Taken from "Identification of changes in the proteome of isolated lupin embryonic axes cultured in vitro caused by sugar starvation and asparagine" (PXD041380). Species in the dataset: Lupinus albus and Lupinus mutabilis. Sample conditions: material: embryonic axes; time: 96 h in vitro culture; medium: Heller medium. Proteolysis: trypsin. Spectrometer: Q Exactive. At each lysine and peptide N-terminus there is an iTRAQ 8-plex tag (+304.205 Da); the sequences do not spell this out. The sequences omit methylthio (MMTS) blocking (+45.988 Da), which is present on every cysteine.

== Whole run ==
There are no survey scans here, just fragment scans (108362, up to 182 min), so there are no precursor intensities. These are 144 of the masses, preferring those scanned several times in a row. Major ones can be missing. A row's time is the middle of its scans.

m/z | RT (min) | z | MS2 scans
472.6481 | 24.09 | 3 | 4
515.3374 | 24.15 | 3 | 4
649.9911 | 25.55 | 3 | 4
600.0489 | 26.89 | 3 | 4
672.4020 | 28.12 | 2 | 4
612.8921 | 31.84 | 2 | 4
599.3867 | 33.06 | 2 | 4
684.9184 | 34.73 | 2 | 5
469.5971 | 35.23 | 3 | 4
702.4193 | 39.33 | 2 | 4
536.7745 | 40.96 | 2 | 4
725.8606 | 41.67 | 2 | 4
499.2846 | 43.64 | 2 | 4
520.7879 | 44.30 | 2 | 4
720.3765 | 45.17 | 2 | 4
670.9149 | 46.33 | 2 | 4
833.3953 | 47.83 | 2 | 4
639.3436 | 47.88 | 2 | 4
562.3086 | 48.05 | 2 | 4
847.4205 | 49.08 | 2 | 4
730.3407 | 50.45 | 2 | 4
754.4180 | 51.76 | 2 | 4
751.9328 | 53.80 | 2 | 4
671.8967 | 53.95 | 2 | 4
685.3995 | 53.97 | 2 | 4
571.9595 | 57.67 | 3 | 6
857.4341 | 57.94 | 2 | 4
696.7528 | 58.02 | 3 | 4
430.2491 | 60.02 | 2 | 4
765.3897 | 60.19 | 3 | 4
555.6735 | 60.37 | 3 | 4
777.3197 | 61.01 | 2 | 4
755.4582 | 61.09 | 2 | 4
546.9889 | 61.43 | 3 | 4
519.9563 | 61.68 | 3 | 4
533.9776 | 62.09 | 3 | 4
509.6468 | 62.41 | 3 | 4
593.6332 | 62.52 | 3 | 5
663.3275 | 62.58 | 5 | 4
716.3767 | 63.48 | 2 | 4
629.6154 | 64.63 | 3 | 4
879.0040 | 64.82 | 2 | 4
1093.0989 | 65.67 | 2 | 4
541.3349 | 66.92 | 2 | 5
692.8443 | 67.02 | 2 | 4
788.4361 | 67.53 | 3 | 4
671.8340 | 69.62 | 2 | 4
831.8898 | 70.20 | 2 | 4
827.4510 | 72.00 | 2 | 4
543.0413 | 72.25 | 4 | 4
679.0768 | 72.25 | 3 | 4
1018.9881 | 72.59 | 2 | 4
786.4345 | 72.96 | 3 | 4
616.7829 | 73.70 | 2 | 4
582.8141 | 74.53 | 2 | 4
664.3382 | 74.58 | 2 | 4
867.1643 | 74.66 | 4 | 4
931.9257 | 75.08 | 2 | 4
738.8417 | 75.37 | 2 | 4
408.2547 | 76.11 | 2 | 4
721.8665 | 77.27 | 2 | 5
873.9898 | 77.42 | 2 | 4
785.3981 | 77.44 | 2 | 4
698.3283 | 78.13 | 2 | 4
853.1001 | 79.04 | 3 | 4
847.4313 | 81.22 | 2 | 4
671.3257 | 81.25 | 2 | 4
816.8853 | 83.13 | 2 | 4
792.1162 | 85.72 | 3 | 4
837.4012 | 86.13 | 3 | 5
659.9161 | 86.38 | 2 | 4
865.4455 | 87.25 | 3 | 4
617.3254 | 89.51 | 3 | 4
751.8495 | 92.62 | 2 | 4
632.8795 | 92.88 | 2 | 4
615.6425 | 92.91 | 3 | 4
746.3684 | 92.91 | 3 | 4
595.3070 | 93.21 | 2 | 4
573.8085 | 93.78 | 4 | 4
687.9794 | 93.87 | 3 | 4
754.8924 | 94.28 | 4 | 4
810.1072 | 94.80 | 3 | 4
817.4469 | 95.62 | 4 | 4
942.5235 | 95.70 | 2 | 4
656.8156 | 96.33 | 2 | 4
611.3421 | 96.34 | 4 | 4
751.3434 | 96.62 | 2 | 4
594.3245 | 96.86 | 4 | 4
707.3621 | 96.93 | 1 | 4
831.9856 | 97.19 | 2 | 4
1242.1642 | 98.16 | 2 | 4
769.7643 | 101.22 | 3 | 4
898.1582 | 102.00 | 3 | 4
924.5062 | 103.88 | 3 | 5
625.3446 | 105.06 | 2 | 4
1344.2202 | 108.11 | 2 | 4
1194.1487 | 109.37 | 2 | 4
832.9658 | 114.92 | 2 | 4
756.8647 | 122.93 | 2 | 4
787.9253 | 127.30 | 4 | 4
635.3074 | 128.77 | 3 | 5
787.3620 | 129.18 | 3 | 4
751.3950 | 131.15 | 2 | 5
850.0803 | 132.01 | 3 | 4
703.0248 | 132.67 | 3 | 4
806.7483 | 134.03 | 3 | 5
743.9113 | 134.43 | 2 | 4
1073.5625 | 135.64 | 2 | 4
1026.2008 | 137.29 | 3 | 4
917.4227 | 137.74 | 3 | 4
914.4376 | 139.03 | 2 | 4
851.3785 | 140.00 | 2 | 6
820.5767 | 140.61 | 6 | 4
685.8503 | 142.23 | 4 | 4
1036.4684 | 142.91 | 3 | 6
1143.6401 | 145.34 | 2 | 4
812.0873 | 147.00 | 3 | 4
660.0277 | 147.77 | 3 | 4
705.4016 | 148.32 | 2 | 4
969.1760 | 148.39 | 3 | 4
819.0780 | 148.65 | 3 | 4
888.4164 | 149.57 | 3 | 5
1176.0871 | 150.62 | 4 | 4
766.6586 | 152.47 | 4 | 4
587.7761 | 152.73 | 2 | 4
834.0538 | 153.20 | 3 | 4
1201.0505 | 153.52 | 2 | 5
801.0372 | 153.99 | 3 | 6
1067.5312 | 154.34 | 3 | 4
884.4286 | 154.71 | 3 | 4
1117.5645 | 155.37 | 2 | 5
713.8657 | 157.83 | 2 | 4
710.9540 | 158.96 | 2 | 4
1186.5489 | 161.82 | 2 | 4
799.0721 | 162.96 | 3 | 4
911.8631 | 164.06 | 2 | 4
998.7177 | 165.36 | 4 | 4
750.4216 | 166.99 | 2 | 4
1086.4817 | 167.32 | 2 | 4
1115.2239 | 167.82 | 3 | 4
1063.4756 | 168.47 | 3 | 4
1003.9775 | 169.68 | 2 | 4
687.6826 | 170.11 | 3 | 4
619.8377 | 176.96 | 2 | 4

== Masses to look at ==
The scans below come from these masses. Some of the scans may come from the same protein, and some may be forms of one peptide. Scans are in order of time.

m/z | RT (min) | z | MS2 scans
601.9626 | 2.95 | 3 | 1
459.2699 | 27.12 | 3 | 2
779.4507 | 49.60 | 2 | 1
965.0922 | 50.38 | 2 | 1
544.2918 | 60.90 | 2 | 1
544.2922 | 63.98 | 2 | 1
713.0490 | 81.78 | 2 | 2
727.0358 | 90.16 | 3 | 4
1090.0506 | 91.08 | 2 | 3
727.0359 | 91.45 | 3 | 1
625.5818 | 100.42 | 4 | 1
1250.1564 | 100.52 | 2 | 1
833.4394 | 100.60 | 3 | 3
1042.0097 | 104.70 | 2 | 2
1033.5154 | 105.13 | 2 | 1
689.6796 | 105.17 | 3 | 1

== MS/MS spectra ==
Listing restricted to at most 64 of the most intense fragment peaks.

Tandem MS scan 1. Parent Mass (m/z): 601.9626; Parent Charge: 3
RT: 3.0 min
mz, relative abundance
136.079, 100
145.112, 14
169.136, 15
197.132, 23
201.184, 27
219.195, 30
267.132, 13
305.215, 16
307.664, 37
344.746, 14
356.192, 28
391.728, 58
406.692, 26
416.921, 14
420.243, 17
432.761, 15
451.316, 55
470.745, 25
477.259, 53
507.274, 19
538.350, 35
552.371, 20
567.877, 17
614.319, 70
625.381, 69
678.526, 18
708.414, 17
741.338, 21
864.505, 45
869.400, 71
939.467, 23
Candidates, best first:
1) DSSM(+15.99)GSYMSSK (45%)
2) DSSMSGYM(+15.99)SSK (30%)
3) DSSM(+15.99)SGYMSSK (5%)
Ions assigned (first sequence): 451.32 = y1 +K, 538.35 = y2 +S, 625.38 = y3 +S, 420.24 = b1 +D, 507.27 = b2 +S, 741.34 = b4 +SM(+15.99), 136.08 = immonium Y, 305.22 = tag ion

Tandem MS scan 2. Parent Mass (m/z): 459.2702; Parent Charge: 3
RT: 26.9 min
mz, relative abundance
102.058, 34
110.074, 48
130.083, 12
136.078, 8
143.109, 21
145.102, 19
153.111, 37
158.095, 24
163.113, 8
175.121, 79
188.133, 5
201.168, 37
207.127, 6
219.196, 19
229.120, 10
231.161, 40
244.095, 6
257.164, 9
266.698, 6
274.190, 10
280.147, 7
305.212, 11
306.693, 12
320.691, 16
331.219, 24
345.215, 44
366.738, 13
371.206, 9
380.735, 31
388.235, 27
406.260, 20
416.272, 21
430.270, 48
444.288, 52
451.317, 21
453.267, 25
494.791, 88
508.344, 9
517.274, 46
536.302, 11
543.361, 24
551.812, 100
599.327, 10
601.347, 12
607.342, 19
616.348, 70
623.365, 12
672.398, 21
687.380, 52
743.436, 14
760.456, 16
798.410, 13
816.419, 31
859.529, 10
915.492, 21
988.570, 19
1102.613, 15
Candidates, best first:
1) RVEAVENVR (99%)
Source protein: Urease (Lalb_Chr19g0126761, A0A6A4NN80, Lupinus albus)
Ions assigned: 175.12 = y1 +R, 274.19 = y2 +V, 388.24 = y3 +N, 517.27 = y4 +E, 616.35 = y5 +V, 687.38 = y6 +A, 816.42 = y7 +E, 915.49 = y8 +V, 231.16 = b1++ +R, 345.22 = b3++ +VE, 760.46 = b4 +A, 380.74 = b4++, 859.53 = b5 +V, 430.27 = b5++, 988.57 = b6 +E, 494.79 = b6++, 1102.61 = b7 +N, 551.81 = b7++, 601.35 = b8++ +V, 158.10 = y1-NH3, 257.16 = y2-NH3, 371.21 = y3-NH3, 599.33 = y5-NH3, 798.41 = y7-H2O, 543.36 = b2-NH3, 672.40 = b3-NH3, 743.44 = b4-NH3, 453.27 = prec-H2O+++, 229.12 = internal VE, 244.10 = internal EN, 305.21 = tag ion

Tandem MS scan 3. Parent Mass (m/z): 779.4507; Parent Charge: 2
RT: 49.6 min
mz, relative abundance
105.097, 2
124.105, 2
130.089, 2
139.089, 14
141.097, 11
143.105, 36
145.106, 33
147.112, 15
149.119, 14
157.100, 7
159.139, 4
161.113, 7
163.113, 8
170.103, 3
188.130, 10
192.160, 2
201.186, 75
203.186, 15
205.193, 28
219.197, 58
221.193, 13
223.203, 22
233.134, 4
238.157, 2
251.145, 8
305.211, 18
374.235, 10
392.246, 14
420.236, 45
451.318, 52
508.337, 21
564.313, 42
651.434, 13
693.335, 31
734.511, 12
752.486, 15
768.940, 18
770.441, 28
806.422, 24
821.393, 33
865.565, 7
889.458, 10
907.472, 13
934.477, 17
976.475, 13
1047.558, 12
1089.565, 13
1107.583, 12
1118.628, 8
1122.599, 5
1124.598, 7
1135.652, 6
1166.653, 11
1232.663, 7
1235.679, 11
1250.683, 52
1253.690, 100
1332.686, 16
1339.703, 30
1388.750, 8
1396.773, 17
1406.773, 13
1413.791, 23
Candidates, best first:
1) SGDELTSLK (99%)
Source protein: Putative Heat shock protein Hsp90 family (Lalb_Chr19g0130631, A0A6A4NPC8, Lupinus albus)
Ions assigned: 451.32 = y1 +K, 651.43 = y3 +SL, 752.49 = y4 +T, 865.57 = y5 +L, 1166.65 = y8 +GDE, 392.25 = b1 +S, 693.34 = b4 +GDE, 806.42 = b5 +L, 907.47 = b6 +T, 1107.58 = b8 +SL, 889.46 = b6-H2O, 1089.57 = b8-H2O, 770.44 = prec-H2O++, 305.21 = tag ion
Likely interfering peptide: DQGTDLLGK, 2+, precursor 777.95. Ions: 508.34 = y2, 734.51 = y4, 821.39 = b5, 934.48 = b6, 1047.56 = b7

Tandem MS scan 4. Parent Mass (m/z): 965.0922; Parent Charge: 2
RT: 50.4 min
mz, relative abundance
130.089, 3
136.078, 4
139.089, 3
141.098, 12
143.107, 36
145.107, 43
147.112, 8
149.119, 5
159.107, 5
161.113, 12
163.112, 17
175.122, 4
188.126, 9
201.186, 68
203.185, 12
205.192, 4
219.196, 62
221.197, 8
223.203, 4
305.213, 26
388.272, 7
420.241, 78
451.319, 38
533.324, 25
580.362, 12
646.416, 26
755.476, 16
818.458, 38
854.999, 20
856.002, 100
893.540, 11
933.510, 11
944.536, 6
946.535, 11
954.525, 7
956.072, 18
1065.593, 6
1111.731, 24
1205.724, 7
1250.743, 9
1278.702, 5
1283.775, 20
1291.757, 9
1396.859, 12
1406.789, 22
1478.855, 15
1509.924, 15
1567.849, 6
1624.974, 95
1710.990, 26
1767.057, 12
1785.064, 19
Candidates, best first:
1) DILGDKVEK (99%)
Source protein: Putative Heat shock protein Hsp90 family (Lalb_Chr19g0130631, A0A6A4NPC8, Lupinus albus)
Ions assigned: 451.32 = y1 +K, 580.36 = y2 +E, 1111.73 = y4 +KV, 1283.78 = y6 +GD, 1396.86 = y7 +L, 755.48 = y8++ +I, 420.24 = b1 +D, 533.32 = b2 +I, 646.42 = b3 +L, 818.46 = b5 +GD, 1250.74 = b6 +K, 1478.86 = b8 +VE, 305.21 = tag ion

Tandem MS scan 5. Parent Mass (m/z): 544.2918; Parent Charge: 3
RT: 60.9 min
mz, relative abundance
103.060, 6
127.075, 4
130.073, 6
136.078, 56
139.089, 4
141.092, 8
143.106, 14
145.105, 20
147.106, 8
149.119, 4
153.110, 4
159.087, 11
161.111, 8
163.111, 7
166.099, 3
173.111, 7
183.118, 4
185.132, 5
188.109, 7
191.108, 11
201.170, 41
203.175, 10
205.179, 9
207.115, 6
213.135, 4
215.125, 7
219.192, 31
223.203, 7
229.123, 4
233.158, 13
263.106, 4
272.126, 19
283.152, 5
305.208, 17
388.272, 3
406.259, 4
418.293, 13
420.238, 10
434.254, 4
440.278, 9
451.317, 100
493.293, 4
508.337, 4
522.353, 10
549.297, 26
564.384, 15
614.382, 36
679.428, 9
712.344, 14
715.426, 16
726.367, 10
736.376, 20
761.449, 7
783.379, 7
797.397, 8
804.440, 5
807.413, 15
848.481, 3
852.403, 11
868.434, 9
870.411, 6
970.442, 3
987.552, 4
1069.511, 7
Candidates, best first:
1) DEYASFYK (99%)
Source protein: Putative Heat shock protein Hsp90 family (Lalb_Chr19g0130631, A0A6A4NPC8, Lupinus albus)
Ions assigned: 451.32 = y1 +K, 614.38 = y2 +Y, 761.45 = y3 +F, 848.48 = y4 +S, 420.24 = b1 +D, 712.34 = b3 +EY, 783.38 = b4 +A, 870.41 = b5 +S, 852.40 = b5-H2O

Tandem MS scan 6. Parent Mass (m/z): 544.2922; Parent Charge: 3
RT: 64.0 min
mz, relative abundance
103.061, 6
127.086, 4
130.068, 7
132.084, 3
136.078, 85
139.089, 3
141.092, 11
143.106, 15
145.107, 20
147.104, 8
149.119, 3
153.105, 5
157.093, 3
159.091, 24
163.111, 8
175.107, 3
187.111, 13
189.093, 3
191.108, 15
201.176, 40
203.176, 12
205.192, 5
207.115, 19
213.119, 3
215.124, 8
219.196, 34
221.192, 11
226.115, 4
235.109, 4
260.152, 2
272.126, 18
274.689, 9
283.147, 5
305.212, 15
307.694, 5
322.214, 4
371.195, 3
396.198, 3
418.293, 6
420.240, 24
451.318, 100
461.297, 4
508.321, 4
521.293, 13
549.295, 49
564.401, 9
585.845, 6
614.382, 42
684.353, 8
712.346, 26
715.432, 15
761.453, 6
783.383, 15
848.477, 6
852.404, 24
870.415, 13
Same precursor as scan 5, but 3 min later. Recurring here: scan 5's b1, b3, b4, b5, y1, y2, y3 and y4.
Candidates, best first:
1) DEYASFYK (99%)
Source protein: Putative Heat shock protein Hsp90 family (Lalb_Chr19g0130631, A0A6A4NPC8, Lupinus albus)
Ions assigned: 451.32 = y1 +K, 614.38 = y2 +Y, 307.69 = y2++, 761.45 = y3 +F, 848.48 = y4 +S, 420.24 = b1 +D, 712.35 = b3 +EY, 783.38 = b4 +A, 870.42 = b5 +S, 852.40 = b5-H2O, 521.29 = a2, 684.35 = a3, 235.11 = internal YA, 136.08 = immonium Y, 305.21 = tag ion

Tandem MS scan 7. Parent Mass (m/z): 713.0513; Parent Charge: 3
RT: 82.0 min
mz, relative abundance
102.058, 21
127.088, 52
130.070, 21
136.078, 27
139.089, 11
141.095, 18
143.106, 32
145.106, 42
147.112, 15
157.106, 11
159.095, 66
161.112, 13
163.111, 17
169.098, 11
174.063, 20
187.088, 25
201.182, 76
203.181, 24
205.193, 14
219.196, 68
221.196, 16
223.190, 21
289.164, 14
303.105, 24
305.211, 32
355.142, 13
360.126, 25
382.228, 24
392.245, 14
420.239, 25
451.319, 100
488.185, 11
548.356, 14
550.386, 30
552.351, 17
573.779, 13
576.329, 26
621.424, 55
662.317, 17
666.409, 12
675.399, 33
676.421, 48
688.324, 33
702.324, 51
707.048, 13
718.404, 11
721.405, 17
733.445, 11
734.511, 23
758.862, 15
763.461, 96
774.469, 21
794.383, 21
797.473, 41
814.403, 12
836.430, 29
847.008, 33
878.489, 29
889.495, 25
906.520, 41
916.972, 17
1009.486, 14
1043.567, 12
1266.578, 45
Candidates, best first:
1) SLTN(+0.98)DWEDHLAVK (95%)
Source protein: Putative Heat shock protein Hsp90 family (Lalb_Chr19g0130631, A0A6A4NPC8, Lupinus albus)
Ions assigned: 451.32 = y1 +K, 550.39 = y2 +V, 621.42 = y3 +A, 734.51 = y4 +L, 392.25 = b1 +S, 721.41 = b4 +LTN(+0.98), 836.43 = b5 +D, 1266.58 = b8 +WED, 702.32 = b9++ +H, 758.86 = b10++ +L, 794.38 = b11++ +A, 707.05 = prec-H2O+++, 305.21 = tag ion

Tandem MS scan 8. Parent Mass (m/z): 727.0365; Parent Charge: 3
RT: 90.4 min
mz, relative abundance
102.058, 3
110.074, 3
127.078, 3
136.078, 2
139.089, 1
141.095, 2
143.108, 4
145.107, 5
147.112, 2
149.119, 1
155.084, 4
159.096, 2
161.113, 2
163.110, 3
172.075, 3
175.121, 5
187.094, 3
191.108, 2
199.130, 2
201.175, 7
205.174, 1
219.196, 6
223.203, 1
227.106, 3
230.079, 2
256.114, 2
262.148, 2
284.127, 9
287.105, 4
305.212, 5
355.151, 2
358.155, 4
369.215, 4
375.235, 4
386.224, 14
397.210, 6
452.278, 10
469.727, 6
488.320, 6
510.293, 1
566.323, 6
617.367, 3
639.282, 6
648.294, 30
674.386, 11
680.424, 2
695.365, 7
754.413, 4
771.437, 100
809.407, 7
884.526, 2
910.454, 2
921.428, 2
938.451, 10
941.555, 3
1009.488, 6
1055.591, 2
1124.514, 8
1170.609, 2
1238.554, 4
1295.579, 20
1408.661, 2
Candidates, best first:
1) FNENEADNGIPGEIISR (99%)
Source protein: Urease (Lalb_Chr19g0126761, A0A6A4NN80, Lupinus albus)
Ions assigned: 175.12 = y1 +R, 262.15 = y2 +S, 375.24 = y3 +I, 488.32 = y4 +I, 617.37 = y5 +E, 674.39 = y6 +G, 771.44 = y7 +P, 386.22 = y7++, 884.53 = y8 +I, 941.56 = y9 +G, 1055.59 = y10 +N, 1170.61 = y11 +D, 452.28 = b1 +F, 566.32 = b2 +N, 695.37 = b3 +E, 809.41 = b4 +N, 938.45 = b5 +E, 1009.49 = b6 +A, 1124.51 = b7 +D, 1238.55 = b8 +N, 1295.58 = b9 +G, 1408.66 = b10 +I, 754.41 = y7-NH3, 921.43 = b5-NH3, 910.45 = a5, 397.21 = internal IPGE, 510.29 = internal PGEII, 305.21 = tag ion

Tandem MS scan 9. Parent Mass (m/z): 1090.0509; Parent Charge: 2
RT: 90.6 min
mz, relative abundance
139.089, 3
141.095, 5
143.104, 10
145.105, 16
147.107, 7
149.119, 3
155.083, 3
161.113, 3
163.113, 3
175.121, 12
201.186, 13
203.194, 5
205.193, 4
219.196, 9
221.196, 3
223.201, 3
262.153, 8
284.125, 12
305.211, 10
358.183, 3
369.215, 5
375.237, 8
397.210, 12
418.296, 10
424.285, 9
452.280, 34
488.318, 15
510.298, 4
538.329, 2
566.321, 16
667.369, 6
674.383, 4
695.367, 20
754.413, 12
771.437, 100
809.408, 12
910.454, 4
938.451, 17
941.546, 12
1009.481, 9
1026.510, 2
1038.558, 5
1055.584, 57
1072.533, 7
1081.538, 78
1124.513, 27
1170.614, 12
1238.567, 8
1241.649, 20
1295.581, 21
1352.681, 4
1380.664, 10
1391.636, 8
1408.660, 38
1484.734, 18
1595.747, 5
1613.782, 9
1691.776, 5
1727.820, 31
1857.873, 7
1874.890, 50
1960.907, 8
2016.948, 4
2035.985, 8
The same neutral mass as scan 8, at another charge and at about the same time. The peaks in common include that scan's y2, y3, y4, y6, y7, y9, y10 and y11.
Candidates, best first:
1) FNENEADNGIPGEIISR (99%)
Source protein: Urease (Lalb_Chr19g0126761, A0A6A4NN80, Lupinus albus)
Ions assigned: 175.12 = y1 +R, 262.15 = y2 +S, 375.24 = y3 +I, 488.32 = y4 +I, 674.38 = y6 +GE, 771.44 = y7 +P, 941.55 = y9 +GI, 1055.58 = y10 +N, 1170.61 = y11 +D, 1241.65 = y12 +A, 1484.73 = y14 +NE, 1613.78 = y15 +E, 1727.82 = y16 +N, 452.28 = b1 +F, 566.32 = b2 +N, 695.37 = b3 +E, 809.41 = b4 +N, 938.45 = b5 +E, 1009.48 = b6 +A, 1124.51 = b7 +D, 1238.57 = b8 +N, 1295.58 = b9 +G, 1408.66 = b10 +I, 1691.78 = b13 +PGE, 754.41 = y7-NH3, 1038.56 = y10-NH3, 1352.68 = y13-H2O, 1595.75 = y15-H2O, 1391.64 = b10-NH3, 424.29 = a1, 538.33 = a2, 667.37 = a3, 910.45 = a5, 1380.66 = a10, 1081.54 = prec-NH3++, 155.08 = internal PG, 284.13 = internal PGE, 397.21 = internal IPGE, 305.21 = tag ion

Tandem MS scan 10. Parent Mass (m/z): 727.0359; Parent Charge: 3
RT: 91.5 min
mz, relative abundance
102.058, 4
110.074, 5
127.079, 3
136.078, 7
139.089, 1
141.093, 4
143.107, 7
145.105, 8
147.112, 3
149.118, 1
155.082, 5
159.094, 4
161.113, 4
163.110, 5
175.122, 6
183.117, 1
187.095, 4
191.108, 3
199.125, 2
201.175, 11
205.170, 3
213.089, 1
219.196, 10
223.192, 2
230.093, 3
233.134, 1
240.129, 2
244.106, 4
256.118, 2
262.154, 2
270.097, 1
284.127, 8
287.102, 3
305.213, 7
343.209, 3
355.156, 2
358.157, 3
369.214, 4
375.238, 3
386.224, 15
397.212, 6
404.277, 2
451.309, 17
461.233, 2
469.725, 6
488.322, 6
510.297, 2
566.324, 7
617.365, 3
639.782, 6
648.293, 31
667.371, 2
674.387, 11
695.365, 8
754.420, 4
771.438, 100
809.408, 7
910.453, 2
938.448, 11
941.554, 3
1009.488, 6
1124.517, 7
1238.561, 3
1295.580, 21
Same neutral mass as scan 9, at another charge. The peaks in common include that scan's b9, y1, y2, y3, y4, y6, y7 and y9.
Candidates, best first:
1) FNENEADNGIPGEIISR (99%)
Source protein: Urease (Lalb_Chr19g0126761, A0A6A4NN80, Lupinus albus)
Ions assigned: 175.12 = y1 +R, 262.15 = y2 +S, 375.24 = y3 +I, 488.32 = y4 +I, 617.37 = y5 +E, 674.39 = y6 +G, 771.44 = y7 +P, 386.22 = y7++, 941.55 = y9 +GI, 566.32 = b2 +FN, 695.37 = b3 +E, 809.41 = b4 +N, 938.45 = b5 +E, 1009.49 = b6 +A, 1124.52 = b7 +D, 1238.56 = b8 +N, 1295.58 = b9 +G, 754.42 = y7-NH3, 667.37 = a3, 155.08 = internal PG, 284.13 = internal PGE, 287.10 = internal DNG, 397.21 = internal IPGE, 510.30 = internal PGEII, 305.21 = tag ion

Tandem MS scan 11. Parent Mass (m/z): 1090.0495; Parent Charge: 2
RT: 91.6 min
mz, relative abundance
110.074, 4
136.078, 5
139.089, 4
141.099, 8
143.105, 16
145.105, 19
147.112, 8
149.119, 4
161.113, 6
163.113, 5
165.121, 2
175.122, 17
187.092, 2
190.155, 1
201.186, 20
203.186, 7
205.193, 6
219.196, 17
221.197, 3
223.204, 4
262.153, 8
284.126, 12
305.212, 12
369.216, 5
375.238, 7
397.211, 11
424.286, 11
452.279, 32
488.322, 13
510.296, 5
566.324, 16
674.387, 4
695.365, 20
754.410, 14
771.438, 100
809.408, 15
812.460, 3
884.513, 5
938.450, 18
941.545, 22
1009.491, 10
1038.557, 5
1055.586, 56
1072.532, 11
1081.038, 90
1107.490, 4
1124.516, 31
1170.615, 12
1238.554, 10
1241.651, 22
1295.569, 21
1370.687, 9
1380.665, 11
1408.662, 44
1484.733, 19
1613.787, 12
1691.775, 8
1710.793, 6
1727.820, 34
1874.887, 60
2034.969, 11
Same neutral mass as scan 10, at another charge and at about the same time. Shared peaks include scan 10's b9, y1, y2, y3, y4, y6, y7 and y9.
Candidates, best first:
1) FNENEADNGIPGEIISR (99%)
Source protein: Urease (Lalb_Chr19g0126761, A0A6A4NN80, Lupinus albus)
Ions assigned: 175.12 = y1 +R, 262.15 = y2 +S, 375.24 = y3 +I, 488.32 = y4 +I, 674.39 = y6 +GE, 771.44 = y7 +P, 884.51 = y8 +I, 941.55 = y9 +G, 1055.59 = y10 +N, 1170.62 = y11 +D, 1241.65 = y12 +A, 1370.69 = y13 +E, 1484.73 = y14 +N, 1613.79 = y15 +E, 1727.82 = y16 +N, 452.28 = b1 +F, 566.32 = b2 +N, 695.37 = b3 +E, 809.41 = b4 +N, 938.45 = b5 +E, 1009.49 = b6 +A, 1124.52 = b7 +D, 1238.55 = b8 +N, 1295.57 = b9 +G, 1408.66 = b10 +I, 1691.78 = b13 +PGE, 754.41 = y7-NH3, 1038.56 = y10-NH3, 1710.79 = y16-NH3, 1107.49 = b7-NH3, 424.29 = a1, 1380.67 = a10, 1081.04 = prec-H2O++, 284.13 = internal PGE, 397.21 = internal IPGE, 510.30 = internal PGEII, 305.21 = tag ion

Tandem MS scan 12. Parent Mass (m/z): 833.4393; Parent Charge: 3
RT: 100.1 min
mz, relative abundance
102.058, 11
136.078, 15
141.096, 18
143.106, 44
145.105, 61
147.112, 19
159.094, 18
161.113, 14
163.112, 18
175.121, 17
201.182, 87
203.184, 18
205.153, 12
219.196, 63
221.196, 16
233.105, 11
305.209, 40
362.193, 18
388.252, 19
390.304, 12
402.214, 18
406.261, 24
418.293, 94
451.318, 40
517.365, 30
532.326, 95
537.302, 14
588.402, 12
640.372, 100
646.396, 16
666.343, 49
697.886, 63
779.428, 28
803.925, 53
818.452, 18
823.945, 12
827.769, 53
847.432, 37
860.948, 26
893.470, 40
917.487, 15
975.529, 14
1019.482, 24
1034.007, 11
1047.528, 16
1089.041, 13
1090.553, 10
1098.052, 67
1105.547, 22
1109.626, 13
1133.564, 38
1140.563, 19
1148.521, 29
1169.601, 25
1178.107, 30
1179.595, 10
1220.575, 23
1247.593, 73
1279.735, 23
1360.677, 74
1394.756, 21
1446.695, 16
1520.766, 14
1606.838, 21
Candidates, best first:
1) TMEINPDNGIMEELRK (90%)
Source protein: Putative Heat shock protein Hsp90 family (Lalb_Chr19g0130631, A0A6A4NPC8, Lupinus albus)
Ions assigned: 451.32 = y1 +K, 1109.63 = y6, 1279.74 = y8 +GI, 640.37 = y8++, 406.26 = b1 +T, 537.30 = b2 +M, 666.34 = b3 +E, 779.43 = b4 +I, 893.47 = b5 +N, 1105.55 = b7 +PD, 827.77 = prec-NH3+++
Likely interfering peptide: IVEGDAEDLPFR, 2+, precursor 832.94. Ions: 517.37 = b2, 532.33 = y4, 818.45 = b5, 847.43 = y7, 1019.48 = y9, 1133.56 = b8, 1148.52 = y10, 1247.59 = y11

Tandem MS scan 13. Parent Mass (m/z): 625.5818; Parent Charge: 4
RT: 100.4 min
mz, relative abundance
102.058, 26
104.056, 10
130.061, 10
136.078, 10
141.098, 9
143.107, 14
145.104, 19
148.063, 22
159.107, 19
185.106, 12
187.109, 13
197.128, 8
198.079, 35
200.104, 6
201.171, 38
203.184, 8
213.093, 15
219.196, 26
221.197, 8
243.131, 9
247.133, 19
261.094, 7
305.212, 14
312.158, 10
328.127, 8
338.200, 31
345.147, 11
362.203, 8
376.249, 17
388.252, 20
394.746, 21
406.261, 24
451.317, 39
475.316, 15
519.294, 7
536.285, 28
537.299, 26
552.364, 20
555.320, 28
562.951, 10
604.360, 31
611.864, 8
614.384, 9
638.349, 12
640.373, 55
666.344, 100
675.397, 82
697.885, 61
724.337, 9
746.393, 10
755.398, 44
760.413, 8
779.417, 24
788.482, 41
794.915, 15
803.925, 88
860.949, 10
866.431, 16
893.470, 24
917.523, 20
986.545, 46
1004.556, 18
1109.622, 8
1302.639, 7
Relative to scan 12, this peptide measures about 1.00 Da heavier. Recurring here: that scan's b1, b2, b3, b4, b5, y1, y6 and y8++.
Candidates, best first:
1) TMEINPDN(+0.98)GIMEELRK (99%)
Source protein: Putative Heat shock protein Hsp90 family (Lalb_Chr19g0130631, A0A6A4NPC8, Lupinus albus)
Ions assigned: 451.32 = y1 +K, 1109.62 = y6, 555.32 = y6++, 611.86 = y7++ +I, 640.37 = y8++ +G, 697.89 = y9++ +N(+0.98), 755.40 = y10++ +D, 803.93 = y11++ +P, 536.29 = y11+++, 860.95 = y12++ +N, 406.26 = b1 +T, 537.30 = b2 +M, 666.34 = b3 +E, 779.42 = b4 +I, 893.47 = b5 +N, 746.39 = y10-H2O++, 794.92 = y11-H2O++, 519.29 = b2-H2O, 638.35 = a3, 305.21 = tag ion

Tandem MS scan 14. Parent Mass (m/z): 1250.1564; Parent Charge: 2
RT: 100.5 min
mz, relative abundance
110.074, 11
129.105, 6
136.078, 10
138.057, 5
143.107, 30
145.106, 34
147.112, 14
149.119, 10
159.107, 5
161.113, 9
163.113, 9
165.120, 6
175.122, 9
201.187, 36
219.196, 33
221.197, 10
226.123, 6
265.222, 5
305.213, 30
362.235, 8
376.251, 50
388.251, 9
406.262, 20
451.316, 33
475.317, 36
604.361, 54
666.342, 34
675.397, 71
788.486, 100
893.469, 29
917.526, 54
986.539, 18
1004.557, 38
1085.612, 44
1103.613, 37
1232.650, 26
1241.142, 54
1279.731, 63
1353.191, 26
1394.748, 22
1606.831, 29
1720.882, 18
The same neutral mass as scan 13, at another charge and at about the same time. Recurring here: scan 13's b1, b3, b5 and y1.
Candidates, best first:
1) TMEINPDN(+0.98)GIMEELRK (90%)
Source protein: Putative Heat shock protein Hsp90 family (Lalb_Chr19g0130631, A0A6A4NPC8, Lupinus albus)
Ions assigned: 451.32 = y1 +K, 1279.73 = y8, 1394.75 = y9 +N(+0.98), 1606.83 = y11 +PD, 1720.88 = y12 +N, 406.26 = b1 +T, 666.34 = b3 +ME, 893.47 = b5 +IN, 1241.14 = prec-H2O++, 305.21 = tag ion

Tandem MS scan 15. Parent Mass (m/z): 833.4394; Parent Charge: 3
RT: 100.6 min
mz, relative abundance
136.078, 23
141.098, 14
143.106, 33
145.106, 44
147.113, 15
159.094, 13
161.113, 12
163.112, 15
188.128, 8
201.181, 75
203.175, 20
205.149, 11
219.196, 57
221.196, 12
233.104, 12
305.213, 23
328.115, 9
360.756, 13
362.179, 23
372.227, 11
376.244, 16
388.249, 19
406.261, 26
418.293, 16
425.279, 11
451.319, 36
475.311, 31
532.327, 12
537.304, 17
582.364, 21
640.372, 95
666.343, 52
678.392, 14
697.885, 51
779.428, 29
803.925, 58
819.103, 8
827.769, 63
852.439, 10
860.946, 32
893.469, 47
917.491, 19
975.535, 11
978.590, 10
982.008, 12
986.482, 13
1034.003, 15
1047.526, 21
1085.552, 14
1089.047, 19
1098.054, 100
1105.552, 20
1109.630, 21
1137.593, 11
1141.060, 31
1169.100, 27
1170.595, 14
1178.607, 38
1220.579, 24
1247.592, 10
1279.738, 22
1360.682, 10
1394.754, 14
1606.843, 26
The same precursor as scan 12. Recurring here: that scan's b3, b4, b5, b7, y1, y6, y8 and y8++.
Candidates, best first:
1) TMEINPDNGIMEELRK (90%)
Source protein: Putative Heat shock protein Hsp90 family (Lalb_Chr19g0130631, A0A6A4NPC8, Lupinus albus)
Ions assigned: 451.32 = y1 +K, 360.76 = y3++ +LR, 425.28 = y4++ +E, 978.59 = y5 +E, 1109.63 = y6 +M, 1279.74 = y8 +GI, 640.37 = y8++, 406.26 = b1 +T, 537.30 = b2 +M, 666.34 = b3 +E, 779.43 = b4 +I, 893.47 = b5 +N, 1105.55 = b7 +PD, 827.77 = prec-NH3+++, 305.21 = tag ion

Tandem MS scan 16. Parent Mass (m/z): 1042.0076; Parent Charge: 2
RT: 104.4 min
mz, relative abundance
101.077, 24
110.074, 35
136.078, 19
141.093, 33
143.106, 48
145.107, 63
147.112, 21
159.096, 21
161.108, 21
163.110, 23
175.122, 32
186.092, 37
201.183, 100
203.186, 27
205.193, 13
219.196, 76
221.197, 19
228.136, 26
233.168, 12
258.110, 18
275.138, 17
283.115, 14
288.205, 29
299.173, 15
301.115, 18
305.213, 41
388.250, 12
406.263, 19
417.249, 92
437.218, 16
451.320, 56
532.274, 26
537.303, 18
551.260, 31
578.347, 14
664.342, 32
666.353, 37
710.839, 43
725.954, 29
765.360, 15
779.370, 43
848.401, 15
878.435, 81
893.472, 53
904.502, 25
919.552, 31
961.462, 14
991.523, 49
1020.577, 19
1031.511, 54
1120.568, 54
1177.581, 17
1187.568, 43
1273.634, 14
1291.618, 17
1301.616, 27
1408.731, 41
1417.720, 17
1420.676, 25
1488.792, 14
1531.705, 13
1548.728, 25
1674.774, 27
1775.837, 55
Candidates, best first:
1) TMEINPDN(+0.98)GIM(+15.99)EELR (35%)
2) TMEINPDNGIM(+15.99)EELR via the M+1 peak (35%)
Source protein: Putative Heat shock protein Hsp90 family (Lalb_Chr19g0130631, A0A6A4NPC8, Lupinus albus), if the peptide is right
Ions assigned (first sequence): 175.12 = y1 +R, 288.21 = y2 +L, 417.25 = y3 +E, 406.26 = b1 +T, 537.30 = b2 +M, 666.35 = b3 +E, 893.47 = b5 +IN, 765.36 = y13-NH3++, 305.21 = tag ion

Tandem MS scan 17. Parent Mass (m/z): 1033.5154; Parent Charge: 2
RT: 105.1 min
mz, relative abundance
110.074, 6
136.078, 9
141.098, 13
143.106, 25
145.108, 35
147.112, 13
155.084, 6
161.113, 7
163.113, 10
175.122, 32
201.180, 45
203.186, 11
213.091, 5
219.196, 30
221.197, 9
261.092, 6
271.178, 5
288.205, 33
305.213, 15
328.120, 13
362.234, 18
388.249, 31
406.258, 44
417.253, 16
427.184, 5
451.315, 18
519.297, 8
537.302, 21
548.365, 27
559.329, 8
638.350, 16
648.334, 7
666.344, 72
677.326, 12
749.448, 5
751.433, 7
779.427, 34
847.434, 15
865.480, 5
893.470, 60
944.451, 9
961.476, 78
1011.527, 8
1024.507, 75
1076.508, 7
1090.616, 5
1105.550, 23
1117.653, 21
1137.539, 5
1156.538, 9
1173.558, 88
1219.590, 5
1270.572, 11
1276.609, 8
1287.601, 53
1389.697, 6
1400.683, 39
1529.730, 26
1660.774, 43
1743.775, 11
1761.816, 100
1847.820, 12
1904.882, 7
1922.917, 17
Compared with scan 12, this peptide measures about 432.28 Da lighter. Recurring here: scan 12's b1, b2, b3, b4, b5 and b7.
Candidates, best first:
1) TMEINPDNGIMEELR (99%)
Source protein: Putative Heat shock protein Hsp90 family (Lalb_Chr19g0130631, A0A6A4NPC8, Lupinus albus)
Ions assigned: 175.12 = y1 +R, 288.21 = y2 +L, 417.25 = y3 +E, 677.33 = y5 +ME, 847.43 = y7 +GI, 961.48 = y8 +N, 1076.51 = y9 +D, 1173.56 = y10 +P, 1287.60 = y11 +N, 1400.68 = y12 +I, 1529.73 = y13 +E, 1660.77 = y14 +M, 406.26 = b1 +T, 537.30 = b2 +M, 666.34 = b3 +E, 779.43 = b4 +I, 893.47 = b5 +N, 1105.55 = b7 +PD, 1219.59 = b8 +N, 1276.61 = b9 +G, 1389.70 = b10 +I, 271.18 = y2-NH3, 944.45 = y8-NH3, 1156.54 = y10-NH3, 1270.57 = y11-NH3, 519.30 = b2-H2O, 648.33 = b3-H2O, 1761.82 = b13-NH3, 638.35 = a3, 751.43 = a4, 865.48 = a5, 1024.51 = prec-H2O++, 261.09 = internal ME, 305.21 = tag ion

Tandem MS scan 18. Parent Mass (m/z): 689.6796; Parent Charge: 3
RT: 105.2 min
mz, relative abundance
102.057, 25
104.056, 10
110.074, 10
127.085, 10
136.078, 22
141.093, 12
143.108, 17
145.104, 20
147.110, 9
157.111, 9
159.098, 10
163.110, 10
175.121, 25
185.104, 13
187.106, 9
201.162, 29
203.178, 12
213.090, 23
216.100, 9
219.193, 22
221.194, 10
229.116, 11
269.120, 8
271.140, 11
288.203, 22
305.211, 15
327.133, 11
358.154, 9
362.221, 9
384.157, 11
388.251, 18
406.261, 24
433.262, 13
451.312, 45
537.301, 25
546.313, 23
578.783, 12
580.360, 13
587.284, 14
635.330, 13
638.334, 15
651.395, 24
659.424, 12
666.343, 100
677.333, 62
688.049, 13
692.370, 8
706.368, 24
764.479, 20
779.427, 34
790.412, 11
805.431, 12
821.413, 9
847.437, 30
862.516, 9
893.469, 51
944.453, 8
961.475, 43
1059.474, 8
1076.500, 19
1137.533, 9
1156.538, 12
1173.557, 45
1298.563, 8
Candidates, best first:
1) TMEINPDNGIMEELR via the M+1 peak (99%)
Source protein: Putative Heat shock protein Hsp90 family (Lalb_Chr19g0130631, A0A6A4NPC8, Lupinus albus)
Ions assigned: 175.12 = y1 +R, 288.20 = y2 +L, 677.33 = y5 +MEE, 790.41 = y6 +I, 847.44 = y7 +G, 961.48 = y8 +N, 1076.50 = y9 +D, 1173.56 = y10 +P, 587.28 = y10++, 406.26 = b1 +T, 537.30 = b2 +M, 666.34 = b3 +E, 779.43 = b4 +I, 893.47 = b5 +N, 944.45 = y8-NH3, 1059.47 = y9-NH3, 1156.54 = y10-NH3, 305.21 = tag ion

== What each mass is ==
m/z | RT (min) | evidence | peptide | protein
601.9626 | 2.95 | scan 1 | DSSM(+15.99)GSYMSSK (only a guess) | -
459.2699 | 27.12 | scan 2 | RVEAVENVR | Urease (A0A6A4NN80)
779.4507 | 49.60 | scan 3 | SGDELTSLK | Putative Heat shock protein Hsp90 family (A0A6A4NPC8)
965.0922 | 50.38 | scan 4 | DILGDKVEK | Putative Heat shock protein Hsp90 family (A0A6A4NPC8)
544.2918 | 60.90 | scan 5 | DEYASFYK | Putative Heat shock protein Hsp90 family (A0A6A4NPC8)
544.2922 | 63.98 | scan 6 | DEYASFYK | Putative Heat shock protein Hsp90 family (A0A6A4NPC8)
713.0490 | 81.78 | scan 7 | SLTN(+0.98)DWEDHLAVK | Putative Heat shock protein Hsp90 family (A0A6A4NPC8)
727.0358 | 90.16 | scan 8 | FNENEADNGIPGEIISR | Urease (A0A6A4NN80)
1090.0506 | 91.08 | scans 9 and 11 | FNENEADNGIPGEIISR | Urease (A0A6A4NN80)
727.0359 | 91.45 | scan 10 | FNENEADNGIPGEIISR | Urease (A0A6A4NN80)
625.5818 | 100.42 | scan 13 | TMEINPDN(+0.98)GIMEELRK | Putative Heat shock protein Hsp90 family (A0A6A4NPC8)
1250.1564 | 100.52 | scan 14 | TMEINPDN(+0.98)GIMEELRK | Putative Heat shock protein Hsp90 family (A0A6A4NPC8)
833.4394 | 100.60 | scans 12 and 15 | TMEINPDNGIMEELRK | Putative Heat shock protein Hsp90 family (A0A6A4NPC8)
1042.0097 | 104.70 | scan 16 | TMEINPDN(+0.98)GIM(+15.99)EELR (only a guess) | Putative Heat shock protein Hsp90 family (A0A6A4NPC8), if the peptide is right
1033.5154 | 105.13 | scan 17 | TMEINPDNGIMEELR | Putative Heat shock protein Hsp90 family (A0A6A4NPC8)
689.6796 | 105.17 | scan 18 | TMEINPDNGIMEELR via the M+1 peak | Putative Heat shock protein Hsp90 family (A0A6A4NPC8)

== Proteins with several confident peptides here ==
- Scans 2, 8, 9, 10 and 11: 2 peptides of Urease (Lalb_Chr19g0126761, A0A6A4NN80, Lupinus albus). These scans cover residues 124-140 and 773-781 of its 830 residues.
- Scans 3, 4, 5, 6, 7, 12, 13, 14, 15, 17 and 18: 6 peptides of Putative Heat shock protein Hsp90 family (Lalb_Chr19g0130631, A0A6A4NPC8, Lupinus albus). These scans cover residues 278-298, 441-449, 549-557 and 605-620 of its 699 residues. Scan 16 may belong here too.